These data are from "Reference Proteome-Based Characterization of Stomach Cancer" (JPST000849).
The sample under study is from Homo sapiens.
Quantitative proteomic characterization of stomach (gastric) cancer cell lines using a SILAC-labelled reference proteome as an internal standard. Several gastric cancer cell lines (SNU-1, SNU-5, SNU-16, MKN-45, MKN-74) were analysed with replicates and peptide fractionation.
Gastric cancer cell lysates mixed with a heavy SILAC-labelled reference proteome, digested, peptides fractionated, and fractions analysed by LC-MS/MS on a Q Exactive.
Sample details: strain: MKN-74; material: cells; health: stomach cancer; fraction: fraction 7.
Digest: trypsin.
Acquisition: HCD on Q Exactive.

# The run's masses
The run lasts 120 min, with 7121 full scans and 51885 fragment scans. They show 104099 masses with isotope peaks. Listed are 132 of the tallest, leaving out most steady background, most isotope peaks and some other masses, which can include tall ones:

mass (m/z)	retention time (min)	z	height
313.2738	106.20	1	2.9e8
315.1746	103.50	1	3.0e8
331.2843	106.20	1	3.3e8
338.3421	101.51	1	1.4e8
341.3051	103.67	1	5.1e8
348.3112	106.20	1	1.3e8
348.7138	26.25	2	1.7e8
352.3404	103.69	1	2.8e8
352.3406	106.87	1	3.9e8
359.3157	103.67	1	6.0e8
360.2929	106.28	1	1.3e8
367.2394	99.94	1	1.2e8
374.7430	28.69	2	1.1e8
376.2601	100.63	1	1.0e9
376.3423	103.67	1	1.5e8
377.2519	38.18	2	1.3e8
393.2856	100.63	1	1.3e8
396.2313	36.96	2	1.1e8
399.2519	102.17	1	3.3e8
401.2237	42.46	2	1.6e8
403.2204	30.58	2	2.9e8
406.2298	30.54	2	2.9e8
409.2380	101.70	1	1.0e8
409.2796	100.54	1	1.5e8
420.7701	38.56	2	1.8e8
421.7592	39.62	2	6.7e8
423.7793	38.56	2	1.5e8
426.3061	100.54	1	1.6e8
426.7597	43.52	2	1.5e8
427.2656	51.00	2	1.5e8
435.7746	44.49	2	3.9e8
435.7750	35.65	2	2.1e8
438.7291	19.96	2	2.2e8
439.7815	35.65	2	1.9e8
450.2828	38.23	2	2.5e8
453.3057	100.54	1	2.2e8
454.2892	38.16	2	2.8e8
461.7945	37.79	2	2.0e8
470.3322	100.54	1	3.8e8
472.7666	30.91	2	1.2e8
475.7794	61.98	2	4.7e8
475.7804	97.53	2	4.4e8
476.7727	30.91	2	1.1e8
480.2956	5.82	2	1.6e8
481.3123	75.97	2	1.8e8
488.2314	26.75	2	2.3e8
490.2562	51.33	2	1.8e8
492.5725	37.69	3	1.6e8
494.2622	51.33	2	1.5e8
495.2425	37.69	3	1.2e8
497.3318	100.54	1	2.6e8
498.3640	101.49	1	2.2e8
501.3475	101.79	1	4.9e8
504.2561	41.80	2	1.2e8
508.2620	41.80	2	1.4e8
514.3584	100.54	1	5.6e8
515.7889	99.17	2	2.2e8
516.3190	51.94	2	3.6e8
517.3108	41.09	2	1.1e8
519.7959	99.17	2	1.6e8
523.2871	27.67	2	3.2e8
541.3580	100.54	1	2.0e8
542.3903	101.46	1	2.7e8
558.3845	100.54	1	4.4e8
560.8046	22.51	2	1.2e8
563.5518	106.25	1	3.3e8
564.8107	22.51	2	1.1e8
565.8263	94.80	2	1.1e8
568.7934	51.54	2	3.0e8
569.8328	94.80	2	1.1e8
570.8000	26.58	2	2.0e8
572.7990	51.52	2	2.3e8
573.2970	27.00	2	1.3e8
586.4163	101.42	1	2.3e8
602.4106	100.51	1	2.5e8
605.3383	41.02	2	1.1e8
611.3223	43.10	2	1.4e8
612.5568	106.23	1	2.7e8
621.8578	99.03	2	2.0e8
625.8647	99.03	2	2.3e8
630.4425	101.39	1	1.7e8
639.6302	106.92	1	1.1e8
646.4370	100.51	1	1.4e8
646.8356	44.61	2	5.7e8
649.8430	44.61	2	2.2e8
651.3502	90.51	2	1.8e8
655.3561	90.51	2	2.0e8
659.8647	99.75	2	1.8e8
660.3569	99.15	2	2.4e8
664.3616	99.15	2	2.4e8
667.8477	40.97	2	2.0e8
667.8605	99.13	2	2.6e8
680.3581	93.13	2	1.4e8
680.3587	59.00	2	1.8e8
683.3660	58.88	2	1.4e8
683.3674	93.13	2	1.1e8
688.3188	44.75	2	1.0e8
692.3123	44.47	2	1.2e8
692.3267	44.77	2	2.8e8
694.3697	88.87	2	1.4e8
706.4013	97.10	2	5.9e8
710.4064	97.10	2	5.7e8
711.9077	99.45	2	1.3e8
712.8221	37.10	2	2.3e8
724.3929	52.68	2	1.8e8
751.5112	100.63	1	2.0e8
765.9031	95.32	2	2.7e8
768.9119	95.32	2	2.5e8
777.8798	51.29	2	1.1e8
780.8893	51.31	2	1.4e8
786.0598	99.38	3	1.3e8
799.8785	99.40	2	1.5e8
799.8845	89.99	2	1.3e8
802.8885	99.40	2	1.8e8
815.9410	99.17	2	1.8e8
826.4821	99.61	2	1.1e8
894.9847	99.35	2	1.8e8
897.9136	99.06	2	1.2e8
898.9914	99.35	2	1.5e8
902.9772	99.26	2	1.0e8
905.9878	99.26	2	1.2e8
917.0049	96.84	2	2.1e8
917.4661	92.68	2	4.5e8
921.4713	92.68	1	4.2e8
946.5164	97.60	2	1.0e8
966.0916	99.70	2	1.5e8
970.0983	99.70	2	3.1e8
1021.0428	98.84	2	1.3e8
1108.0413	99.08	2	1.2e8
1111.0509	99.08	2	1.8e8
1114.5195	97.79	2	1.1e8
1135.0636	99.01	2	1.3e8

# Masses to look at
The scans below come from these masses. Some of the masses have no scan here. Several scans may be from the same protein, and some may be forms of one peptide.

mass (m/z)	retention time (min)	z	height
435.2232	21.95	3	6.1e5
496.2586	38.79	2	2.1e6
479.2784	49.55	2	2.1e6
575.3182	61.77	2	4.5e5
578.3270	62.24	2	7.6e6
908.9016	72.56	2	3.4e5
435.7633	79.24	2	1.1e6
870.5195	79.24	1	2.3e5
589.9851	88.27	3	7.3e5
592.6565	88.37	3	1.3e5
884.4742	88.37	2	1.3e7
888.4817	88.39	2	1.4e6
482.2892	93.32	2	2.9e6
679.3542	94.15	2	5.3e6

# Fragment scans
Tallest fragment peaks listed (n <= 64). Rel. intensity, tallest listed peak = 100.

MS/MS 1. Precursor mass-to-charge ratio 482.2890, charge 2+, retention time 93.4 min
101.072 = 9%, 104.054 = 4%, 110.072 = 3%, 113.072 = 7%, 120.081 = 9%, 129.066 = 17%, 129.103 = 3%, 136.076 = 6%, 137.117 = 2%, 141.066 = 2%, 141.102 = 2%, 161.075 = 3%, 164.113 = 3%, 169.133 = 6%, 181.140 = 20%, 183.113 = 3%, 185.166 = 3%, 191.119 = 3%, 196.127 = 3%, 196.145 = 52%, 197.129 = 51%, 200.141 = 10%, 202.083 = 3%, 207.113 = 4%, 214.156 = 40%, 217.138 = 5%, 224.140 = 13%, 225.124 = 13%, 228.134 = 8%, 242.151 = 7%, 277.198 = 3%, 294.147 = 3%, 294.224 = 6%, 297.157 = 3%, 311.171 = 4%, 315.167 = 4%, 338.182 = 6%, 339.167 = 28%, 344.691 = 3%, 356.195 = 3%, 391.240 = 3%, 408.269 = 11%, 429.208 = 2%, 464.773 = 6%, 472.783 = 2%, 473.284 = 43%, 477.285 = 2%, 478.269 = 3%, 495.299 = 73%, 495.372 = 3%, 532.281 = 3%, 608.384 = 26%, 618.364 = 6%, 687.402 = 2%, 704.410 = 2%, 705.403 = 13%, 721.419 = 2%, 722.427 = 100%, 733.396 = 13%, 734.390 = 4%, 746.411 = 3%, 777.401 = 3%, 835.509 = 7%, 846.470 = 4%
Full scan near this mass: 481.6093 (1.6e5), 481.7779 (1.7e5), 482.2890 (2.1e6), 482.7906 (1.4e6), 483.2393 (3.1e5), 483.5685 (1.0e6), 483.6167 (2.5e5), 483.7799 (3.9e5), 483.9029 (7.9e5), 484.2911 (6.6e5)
ID: QINLSNIR(+6), confident
Source protein: Staphylococcal nuclease domain-containing protein 1 (SND1, Q7KZF4)
Peak annotations: 101.072 a1, 164.113 y1-NH3, 181.140 y1, 200.141 IN-CO internal, 202.083 SN internal, 214.156 a2, 224.140 b2-H2O, 225.124 b2-NH3, 228.134 IN internal, 242.151 b2, 277.198 y2-NH3, 294.224 y2, 297.157 NLS-H2O internal, 315.167 NLS internal, 338.182 b3-H2O, 339.167 b3-NH3, 356.195 b3, 391.240 y3-NH3, 408.269 y3, 429.208 NLSN internal, 473.284 parent-H2O++, 477.285 y4-H2O, 478.269 y4-NH3, 495.299 y4, 608.384 y5, 704.410 y6-H2O, 705.403 y6-NH3, 722.427 y6, 835.509 y7

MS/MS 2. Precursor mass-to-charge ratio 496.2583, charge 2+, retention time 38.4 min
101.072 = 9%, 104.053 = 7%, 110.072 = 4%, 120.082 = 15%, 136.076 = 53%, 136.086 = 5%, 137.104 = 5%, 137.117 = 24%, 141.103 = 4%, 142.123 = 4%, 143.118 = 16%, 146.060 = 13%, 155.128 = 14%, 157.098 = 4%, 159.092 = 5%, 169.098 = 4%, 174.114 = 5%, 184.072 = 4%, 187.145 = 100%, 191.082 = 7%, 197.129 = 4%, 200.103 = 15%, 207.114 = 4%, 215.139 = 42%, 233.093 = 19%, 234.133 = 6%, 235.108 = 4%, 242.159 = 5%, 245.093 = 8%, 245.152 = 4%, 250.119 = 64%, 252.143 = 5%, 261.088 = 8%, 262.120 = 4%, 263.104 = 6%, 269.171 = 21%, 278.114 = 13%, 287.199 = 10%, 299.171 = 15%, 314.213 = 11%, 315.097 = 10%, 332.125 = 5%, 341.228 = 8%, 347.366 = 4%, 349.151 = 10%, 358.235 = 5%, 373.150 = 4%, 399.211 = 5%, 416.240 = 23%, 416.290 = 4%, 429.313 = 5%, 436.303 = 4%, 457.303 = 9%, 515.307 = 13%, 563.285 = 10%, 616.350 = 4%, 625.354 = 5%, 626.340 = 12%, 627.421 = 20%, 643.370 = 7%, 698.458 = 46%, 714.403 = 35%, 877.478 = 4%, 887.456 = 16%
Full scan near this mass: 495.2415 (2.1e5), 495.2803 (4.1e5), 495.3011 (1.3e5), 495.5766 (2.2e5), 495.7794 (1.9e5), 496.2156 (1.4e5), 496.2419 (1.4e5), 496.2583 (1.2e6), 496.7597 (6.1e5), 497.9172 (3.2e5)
ID: NYAQVFNK(+8), confident
Source protein: eIF5-mimic protein 1 (BZW2, Q9Y6E2)
Peak annotations: 101.072 imm Q, 120.082 imm F, 136.076 imm Y, 137.117 y1-H2O, 155.128 y1, 250.119 a2, 252.143 y2-NH3, 261.088 b2-NH3, 269.171 y2, 278.114 b2, 299.171 AQV internal, 332.125 b3-NH3, 349.151 b3, 399.211 y3-NH3, 416.240 y3, 515.307 y4, 626.340 y5-NH3, 643.370 y5, 714.403 y6, 877.478 y7

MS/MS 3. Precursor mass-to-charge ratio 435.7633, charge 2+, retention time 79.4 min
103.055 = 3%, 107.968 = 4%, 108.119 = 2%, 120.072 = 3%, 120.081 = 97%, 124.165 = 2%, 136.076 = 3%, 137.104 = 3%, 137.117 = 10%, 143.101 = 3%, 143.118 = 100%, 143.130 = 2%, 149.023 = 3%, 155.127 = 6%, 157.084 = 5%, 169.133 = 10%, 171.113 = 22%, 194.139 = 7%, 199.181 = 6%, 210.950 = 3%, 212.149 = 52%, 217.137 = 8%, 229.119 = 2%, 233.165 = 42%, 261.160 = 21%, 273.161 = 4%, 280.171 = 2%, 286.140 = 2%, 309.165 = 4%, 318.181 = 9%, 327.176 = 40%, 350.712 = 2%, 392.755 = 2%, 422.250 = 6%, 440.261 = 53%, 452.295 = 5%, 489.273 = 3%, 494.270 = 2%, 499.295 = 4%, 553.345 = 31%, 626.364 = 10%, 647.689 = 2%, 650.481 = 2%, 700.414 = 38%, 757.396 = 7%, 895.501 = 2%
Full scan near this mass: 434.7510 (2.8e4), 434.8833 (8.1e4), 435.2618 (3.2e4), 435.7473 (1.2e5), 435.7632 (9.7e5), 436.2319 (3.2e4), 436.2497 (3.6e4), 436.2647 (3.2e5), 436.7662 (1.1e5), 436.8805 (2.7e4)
ID: GLFIIDGK(+8), confident
Source protein: Peroxiredoxin-2 (PRDX2, P32119)
Peak annotations: 120.081 imm F, 137.117 y1-H2O, 143.118 a2, 155.127 y1, 171.113 b2, 194.139 y2-H2O, 212.149 y2, 229.119 ID internal, 233.165 LF-CO internal, 261.160 LF internal, 286.140 IDG internal, 309.165 y3-H2O, 318.181 b3, 327.176 y3, 350.712 y6++, 422.250 y4-H2O, 440.261 y4, 489.273 FIID internal, 553.345 y5, 700.414 y6

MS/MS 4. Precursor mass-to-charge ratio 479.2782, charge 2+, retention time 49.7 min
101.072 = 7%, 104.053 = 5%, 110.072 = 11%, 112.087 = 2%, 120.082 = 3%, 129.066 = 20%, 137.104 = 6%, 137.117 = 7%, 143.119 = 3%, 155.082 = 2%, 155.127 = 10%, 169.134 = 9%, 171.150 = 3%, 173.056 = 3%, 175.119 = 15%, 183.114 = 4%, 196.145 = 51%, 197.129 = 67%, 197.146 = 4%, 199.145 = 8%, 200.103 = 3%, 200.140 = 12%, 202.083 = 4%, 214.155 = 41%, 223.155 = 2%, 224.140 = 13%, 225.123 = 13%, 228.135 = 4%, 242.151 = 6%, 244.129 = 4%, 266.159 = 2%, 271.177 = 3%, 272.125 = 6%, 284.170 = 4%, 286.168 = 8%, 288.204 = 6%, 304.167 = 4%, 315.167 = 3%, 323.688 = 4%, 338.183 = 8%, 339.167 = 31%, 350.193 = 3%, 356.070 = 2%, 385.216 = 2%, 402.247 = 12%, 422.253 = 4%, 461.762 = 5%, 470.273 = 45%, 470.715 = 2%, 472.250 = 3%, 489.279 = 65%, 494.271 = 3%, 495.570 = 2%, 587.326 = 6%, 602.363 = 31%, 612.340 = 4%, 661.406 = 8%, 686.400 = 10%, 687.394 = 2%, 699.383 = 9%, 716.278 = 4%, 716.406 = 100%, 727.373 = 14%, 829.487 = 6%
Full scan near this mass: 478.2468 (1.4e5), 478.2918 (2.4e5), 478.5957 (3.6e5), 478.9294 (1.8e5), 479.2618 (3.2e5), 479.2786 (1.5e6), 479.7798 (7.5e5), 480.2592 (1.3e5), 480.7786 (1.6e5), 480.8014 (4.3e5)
Against scan 1, the neutral mass is about 6.02 Da lighter. The peaks in common include scan 1's b2. Shifted by that mass: scan 1's y1 to 175.119, y2 to 288.204, y3 to 402.247, y4 to 489.279, y5 to 602.363.
ID: QINLSNIR, confident
Source protein: Staphylococcal nuclease domain-containing protein 1 (SND1, Q7KZF4)
Peak annotations: 101.072 a1, 112.087 imm R-NH3, 175.119 y1, 200.140 IN-CO internal, 202.083 SN internal, 214.155 a2, 224.140 b2-H2O, 225.123 b2-NH3, 228.135 IN internal, 242.151 b2, 271.177 y2-NH3, 288.204 y2, 315.167 NLS internal, 338.183 b3-H2O, 339.167 b3-NH3, 350.193 y6-NH3++, 385.216 y3-NH3, 402.247 y3, 470.273 parent-H2O++, 472.250 y4-NH3, 489.279 y4, 602.363 y5, 699.383 y6-NH3, 716.406 y6, 829.487 y7

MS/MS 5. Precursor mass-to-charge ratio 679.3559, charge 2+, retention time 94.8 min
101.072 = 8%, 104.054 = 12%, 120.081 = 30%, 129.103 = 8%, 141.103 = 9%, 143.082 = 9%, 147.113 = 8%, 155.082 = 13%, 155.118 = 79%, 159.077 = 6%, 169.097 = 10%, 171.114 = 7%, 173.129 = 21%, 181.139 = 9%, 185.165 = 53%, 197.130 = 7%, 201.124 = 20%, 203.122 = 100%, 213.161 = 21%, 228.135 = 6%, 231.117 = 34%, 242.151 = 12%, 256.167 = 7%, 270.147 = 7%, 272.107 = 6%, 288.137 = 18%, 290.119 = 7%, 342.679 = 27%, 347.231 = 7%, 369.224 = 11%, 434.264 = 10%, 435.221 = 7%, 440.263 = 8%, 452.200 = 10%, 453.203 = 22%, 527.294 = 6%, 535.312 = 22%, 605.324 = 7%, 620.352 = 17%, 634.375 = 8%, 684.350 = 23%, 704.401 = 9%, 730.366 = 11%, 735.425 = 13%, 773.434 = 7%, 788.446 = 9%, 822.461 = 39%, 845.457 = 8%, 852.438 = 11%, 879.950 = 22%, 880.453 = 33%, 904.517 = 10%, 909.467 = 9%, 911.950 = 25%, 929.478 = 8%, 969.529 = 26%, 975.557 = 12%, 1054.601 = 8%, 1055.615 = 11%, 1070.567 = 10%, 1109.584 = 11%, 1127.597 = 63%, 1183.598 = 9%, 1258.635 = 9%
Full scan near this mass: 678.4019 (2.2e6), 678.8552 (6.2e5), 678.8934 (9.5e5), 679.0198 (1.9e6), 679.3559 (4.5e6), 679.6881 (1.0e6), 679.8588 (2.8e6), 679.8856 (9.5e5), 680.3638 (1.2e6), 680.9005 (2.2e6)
ID: VMGTFSTVTSTVK, confident
Source protein: Signal recognition particle receptor subunit alpha (SRPRA, P08240)
Peak annotations: 104.054 imm M, 120.081 imm F, 129.103 y1-H2O, 147.113 y1, 203.122 a2, 231.117 b2, 272.107 MGT-H2O internal, 288.137 b3, 290.119 MGT internal, 347.231 y3, 434.264 y4, 435.221 FSTV internal, 535.312 y5, 634.375 y6, 735.425 y7, 822.461 y8, 969.529 y9, 1070.567 y10, 1109.584 y11-H2O, 1127.597 y11, 1258.635 y12
Apparently also in the isolation window: IVAERPGTNSTGPAPM(ox)APPR, 3+, precursor 679.02. Ions: 213.161 b2, 369.224 y3, 440.263 y4, 684.350 y6, 852.438 y8, 909.467 y9

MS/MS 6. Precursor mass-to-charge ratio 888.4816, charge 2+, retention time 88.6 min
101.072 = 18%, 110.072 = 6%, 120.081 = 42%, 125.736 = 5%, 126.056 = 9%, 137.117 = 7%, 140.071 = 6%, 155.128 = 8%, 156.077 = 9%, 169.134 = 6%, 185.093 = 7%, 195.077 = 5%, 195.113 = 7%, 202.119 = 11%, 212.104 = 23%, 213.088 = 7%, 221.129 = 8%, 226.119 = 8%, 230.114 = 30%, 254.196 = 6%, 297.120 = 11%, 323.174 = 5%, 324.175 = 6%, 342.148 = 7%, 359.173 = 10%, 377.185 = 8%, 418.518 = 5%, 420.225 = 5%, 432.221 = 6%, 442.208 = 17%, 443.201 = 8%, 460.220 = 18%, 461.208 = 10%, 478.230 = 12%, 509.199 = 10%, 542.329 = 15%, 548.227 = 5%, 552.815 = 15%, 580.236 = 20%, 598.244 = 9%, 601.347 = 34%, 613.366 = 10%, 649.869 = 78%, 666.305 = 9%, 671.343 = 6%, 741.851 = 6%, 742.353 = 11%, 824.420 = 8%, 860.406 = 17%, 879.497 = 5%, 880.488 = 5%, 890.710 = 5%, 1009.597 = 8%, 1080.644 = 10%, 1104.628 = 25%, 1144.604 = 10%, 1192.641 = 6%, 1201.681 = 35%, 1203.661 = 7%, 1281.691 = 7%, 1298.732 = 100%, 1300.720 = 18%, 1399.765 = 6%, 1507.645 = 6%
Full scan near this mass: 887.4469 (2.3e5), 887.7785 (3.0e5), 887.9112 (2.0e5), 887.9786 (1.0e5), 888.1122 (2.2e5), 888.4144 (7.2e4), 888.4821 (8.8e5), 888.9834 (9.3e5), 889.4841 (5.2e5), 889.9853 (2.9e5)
ID: QTFTPPPQLQQQQVK(+8), confident
Source protein: Small proline-rich protein 3 (SPRR3, Q9UBC9)
Peak annotations: 101.072 a1, 120.081 imm F, 137.117 y1-H2O, 155.128 y1, 195.113 PP internal, 202.119 a2, 212.104 b2-H2O, 213.088 b2-NH3, 226.119 PQ internal, 230.114 b2, 254.196 y2, 323.174 PPQ internal, 359.173 b3-H2O, 377.185 b3, 420.225 PPPQ internal, 460.220 b4-H2O, 461.208 b4-NH3, 478.230 b4, 552.815 y9++, 601.347 y10++, 649.869 y11++, 1104.628 y9, 1201.681 y10, 1281.691 y11-NH3, 1298.732 y11, 1399.765 y12

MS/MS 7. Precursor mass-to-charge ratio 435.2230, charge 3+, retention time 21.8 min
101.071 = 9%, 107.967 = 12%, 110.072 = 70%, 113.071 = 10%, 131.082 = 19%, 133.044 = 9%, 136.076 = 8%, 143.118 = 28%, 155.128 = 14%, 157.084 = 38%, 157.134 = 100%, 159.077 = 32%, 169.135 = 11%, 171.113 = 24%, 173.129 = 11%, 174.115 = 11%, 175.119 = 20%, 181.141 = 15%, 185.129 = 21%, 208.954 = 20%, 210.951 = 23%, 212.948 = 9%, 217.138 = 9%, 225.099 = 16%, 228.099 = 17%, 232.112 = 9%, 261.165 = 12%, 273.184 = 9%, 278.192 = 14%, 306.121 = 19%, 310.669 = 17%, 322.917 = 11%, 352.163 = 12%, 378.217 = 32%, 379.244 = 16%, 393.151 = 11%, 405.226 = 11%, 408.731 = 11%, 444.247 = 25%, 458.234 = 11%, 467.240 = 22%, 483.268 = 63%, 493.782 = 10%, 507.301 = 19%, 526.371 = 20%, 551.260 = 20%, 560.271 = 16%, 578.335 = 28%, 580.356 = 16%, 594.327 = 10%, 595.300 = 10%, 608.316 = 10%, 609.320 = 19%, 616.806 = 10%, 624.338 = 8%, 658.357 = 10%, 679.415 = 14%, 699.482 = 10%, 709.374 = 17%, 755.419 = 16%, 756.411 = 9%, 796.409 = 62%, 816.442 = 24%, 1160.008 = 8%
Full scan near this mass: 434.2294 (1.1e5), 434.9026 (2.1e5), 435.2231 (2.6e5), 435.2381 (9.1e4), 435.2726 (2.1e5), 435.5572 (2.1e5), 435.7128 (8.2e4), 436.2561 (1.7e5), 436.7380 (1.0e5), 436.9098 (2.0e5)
ID: ALADHSMAQTPR(+6), confident
Source protein: Signal recognition particle receptor subunit alpha (SRPRA, P08240)
Peak annotations: 101.071 imm Q, 110.072 imm H, 157.134 a2, 181.141 y1, 185.129 b2, 261.165 y2-NH3, 278.192 y2, 379.244 y3, 458.234 y8-H2O++, 467.240 y8++, 507.301 y4, 551.260 y10-H2O++, 560.271 y10++, 578.335 y5, 616.806 y11++, 709.374 y6, 796.409 y7

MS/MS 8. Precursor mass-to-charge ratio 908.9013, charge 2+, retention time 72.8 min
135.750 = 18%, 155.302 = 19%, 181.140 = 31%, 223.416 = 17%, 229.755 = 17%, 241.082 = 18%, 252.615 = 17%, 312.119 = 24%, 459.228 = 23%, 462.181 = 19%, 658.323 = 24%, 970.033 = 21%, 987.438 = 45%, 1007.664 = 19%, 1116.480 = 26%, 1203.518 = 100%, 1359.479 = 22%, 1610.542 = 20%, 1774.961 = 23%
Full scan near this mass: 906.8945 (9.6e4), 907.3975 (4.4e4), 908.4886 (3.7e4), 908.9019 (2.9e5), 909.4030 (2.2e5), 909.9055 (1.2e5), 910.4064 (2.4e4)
ID: EEAGGGISEEEAAQYDR(+6), probable
Source protein: SUMO-activating enzyme subunit 1 (SAE1, Q9UBE0)
Peak annotations: 181.140 y1, 241.082 b2-H2O, 312.119 b3-H2O, 459.228 y3, 658.323 y5, 987.438 y8, 1116.480 y9, 1203.518 y10

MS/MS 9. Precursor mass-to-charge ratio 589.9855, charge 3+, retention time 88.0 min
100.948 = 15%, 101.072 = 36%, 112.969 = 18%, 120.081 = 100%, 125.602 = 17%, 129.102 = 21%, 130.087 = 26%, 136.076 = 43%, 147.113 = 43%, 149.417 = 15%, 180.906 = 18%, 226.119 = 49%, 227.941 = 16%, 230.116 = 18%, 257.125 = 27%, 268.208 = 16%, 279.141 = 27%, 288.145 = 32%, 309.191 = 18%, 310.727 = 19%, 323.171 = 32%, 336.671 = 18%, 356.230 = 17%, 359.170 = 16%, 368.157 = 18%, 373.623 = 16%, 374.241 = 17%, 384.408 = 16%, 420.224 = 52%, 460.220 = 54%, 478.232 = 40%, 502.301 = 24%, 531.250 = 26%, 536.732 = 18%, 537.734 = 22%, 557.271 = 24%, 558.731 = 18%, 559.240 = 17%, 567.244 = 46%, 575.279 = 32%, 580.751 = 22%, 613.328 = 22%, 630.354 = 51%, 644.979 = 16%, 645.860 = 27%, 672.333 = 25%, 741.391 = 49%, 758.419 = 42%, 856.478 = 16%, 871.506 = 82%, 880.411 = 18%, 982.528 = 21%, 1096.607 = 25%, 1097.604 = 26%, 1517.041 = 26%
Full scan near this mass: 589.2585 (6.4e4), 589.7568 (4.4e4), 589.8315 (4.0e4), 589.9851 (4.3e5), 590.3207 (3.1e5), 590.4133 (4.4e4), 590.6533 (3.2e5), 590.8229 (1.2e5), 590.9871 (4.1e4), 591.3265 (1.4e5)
Against scan 6, the neutral mass is about 8.01 Da lighter. The peaks in common include that scan's b2 and b4. Moved by the same mass, divided by the ion's charge: that scan's y1 to 147.113, y9 to 1096.607, y11++ to 645.860.
ID: QTFTPPPQLQQQQVK, confident
Source protein: Small proline-rich protein 3 (SPRR3, Q9UBC9)
Peak annotations: 101.072 a1, 120.081 imm F, 129.102 y1-H2O, 130.087 y1-NH3, 147.113 y1, 226.119 PQ internal, 230.116 b2, 257.125 QQ internal, 323.171 PPQ internal, 356.230 y3-H2O, 359.170 b3-H2O, 374.241 y3, 420.224 PPPQ internal, 460.220 b4-H2O, 478.232 b4, 502.301 y4, 557.271 b5-H2O, 575.279 b5, 613.328 y5-NH3, 630.354 y5, 645.860 y11++, 672.333 b6, 741.391 y6-NH3, 758.419 y6, 871.506 y7, 880.411 b8-NH3, 982.528 y8-NH3, 1096.607 y9, 1097.604 y9 isotope

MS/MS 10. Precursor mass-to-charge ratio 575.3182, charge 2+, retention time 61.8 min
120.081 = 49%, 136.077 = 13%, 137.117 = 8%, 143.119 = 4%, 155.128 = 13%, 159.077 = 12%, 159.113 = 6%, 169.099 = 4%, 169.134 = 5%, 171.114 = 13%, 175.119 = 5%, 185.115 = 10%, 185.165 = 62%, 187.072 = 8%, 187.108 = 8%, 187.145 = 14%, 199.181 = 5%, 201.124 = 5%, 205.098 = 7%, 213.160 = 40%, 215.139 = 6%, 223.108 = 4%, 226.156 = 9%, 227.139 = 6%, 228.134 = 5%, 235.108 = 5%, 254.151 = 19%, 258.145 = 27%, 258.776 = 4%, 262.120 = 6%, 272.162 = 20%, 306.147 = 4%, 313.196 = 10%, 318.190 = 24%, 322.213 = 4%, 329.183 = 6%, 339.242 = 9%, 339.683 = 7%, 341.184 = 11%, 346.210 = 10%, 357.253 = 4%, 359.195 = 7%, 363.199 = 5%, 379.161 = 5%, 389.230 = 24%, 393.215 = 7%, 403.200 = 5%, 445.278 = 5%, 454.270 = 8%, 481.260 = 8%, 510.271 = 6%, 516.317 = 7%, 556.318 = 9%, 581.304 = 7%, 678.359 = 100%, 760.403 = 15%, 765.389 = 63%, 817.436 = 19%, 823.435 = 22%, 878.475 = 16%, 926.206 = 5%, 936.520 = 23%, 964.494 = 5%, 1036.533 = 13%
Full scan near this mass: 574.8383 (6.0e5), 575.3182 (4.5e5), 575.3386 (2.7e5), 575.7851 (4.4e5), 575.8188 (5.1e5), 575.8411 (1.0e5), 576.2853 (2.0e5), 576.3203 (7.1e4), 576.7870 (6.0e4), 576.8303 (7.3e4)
ID: LGTLSPAFSTR, confident
Source protein: Staphylococcal nuclease domain-containing protein 1 (SND1, Q7KZF4)
Peak annotations: 120.081 imm F, 143.119 a2, 171.114 b2, 175.119 y1, 254.151 b3-H2O, 272.162 b3, 306.147 AFS internal, 339.683 y6++, 359.195 GTLS internal, 363.199 y3, 403.200 SPAF internal, 454.270 b5-H2O, 481.260 y9-H2O++, 510.271 y4, 581.304 y5, 678.359 y6, 765.389 y7, 878.475 y8, 1036.533 y10

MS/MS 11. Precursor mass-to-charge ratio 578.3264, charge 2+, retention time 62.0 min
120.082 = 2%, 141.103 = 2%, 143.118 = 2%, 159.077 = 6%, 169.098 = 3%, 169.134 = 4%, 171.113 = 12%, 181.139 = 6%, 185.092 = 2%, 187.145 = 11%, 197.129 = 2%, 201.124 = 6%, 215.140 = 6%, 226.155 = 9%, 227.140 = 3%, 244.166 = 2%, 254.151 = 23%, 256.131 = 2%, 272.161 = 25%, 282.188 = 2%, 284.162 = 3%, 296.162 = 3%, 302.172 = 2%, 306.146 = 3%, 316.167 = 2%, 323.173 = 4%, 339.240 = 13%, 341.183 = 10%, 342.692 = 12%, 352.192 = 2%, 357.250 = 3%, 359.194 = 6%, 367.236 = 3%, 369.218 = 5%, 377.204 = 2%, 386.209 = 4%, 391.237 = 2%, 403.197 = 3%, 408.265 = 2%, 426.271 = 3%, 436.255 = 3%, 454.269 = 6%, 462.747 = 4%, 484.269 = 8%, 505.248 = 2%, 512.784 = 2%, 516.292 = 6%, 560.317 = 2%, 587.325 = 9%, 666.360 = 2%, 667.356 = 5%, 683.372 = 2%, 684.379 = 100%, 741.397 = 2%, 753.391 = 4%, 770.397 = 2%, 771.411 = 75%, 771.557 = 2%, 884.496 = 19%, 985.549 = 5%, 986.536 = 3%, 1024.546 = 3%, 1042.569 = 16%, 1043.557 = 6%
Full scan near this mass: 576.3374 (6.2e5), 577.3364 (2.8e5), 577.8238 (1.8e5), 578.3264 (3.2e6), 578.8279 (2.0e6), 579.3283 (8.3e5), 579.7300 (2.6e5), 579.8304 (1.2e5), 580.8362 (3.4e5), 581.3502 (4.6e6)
Against scan 10, this peptide measures about 6.02 Da heavier. Shared peaks include that scan's b2 and b3. Moved by the same mass: that scan's y1 to 181.139, y3 to 369.218, y4 to 516.292, y5 to 587.325, y6 to 684.379.
ID: LGTLSPAFSTR(+6), confident
Source protein: Staphylococcal nuclease domain-containing protein 1 (SND1, Q7KZF4)
Peak annotations: 120.082 imm F, 141.103 PA-CO internal, 143.118 a2, 159.077 GT internal, 169.098 PA internal, 171.113 b2, 181.139 y1, 185.092 SP internal, 187.145 TL-CO internal, 197.129 TL-H2O internal, 201.124 LS internal, 215.140 TL internal, 244.166 a3, 254.151 b3-H2O, 256.131 SPA internal, 272.161 b3, 282.188 y2, 284.162 TLS-H2O internal, 302.172 TLS internal, 306.146 AFS internal, 316.167 PAF internal, 342.692 y6++, 352.192 y3-NH3, 359.194 GTLS internal, 367.236 b4-H2O, 369.218 y3, 377.204 y7-H2O++, 386.209 y7++, 403.197 SPAF internal, 454.269 b5-H2O, 484.269 y9-H2O++, 512.784 y10-H2O++, 516.292 y4, 587.325 y5, 667.356 y6-NH3, 684.379 y6, 771.411 y7, 884.496 y8, 985.549 y9, 1024.546 y10-H2O, 1042.569 y10

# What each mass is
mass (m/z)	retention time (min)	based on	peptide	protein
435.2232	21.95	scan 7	ALADHSMAQTPR(+6)	SRPRA
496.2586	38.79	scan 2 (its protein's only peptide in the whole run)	NYAQVFNK(+8)	BZW2 (rests on one peptide)
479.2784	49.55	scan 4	QINLSNIR	SND1
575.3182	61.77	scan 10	LGTLSPAFSTR	SND1
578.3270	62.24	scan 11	LGTLSPAFSTR(+6)	SND1
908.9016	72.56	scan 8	EEAGGGISEEEAAQYDR(+6)	SAE1
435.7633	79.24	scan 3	GLFIIDGK(+8)	PRDX2
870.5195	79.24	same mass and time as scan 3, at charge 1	GLFIIDGK(+8)	PRDX2
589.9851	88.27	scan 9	QTFTPPPQLQQQQVK	SPRR3
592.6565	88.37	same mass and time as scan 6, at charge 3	QTFTPPPQLQQQQVK(+8)	SPRR3
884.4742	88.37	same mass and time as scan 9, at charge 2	QTFTPPPQLQQQQVK	SPRR3
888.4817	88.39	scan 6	QTFTPPPQLQQQQVK(+8)	SPRR3
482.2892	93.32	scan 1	QINLSNIR(+6)	SND1
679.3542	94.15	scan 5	VMGTFSTVTSTVK	SRPRA

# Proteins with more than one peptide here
- Scans 1, 4, 10 and 11: 2 peptides of Staphylococcal nuclease domain-containing protein 1 (SND1, Q7KZF4). These scans cover residues 48-55 and 777-787 of its 910 residues.
- Scans 5 and 7: 2 peptides of Signal recognition particle receptor subunit alpha (SRPRA, P08240). These scans cover residues 374-386 and 569-580 of its 638 residues.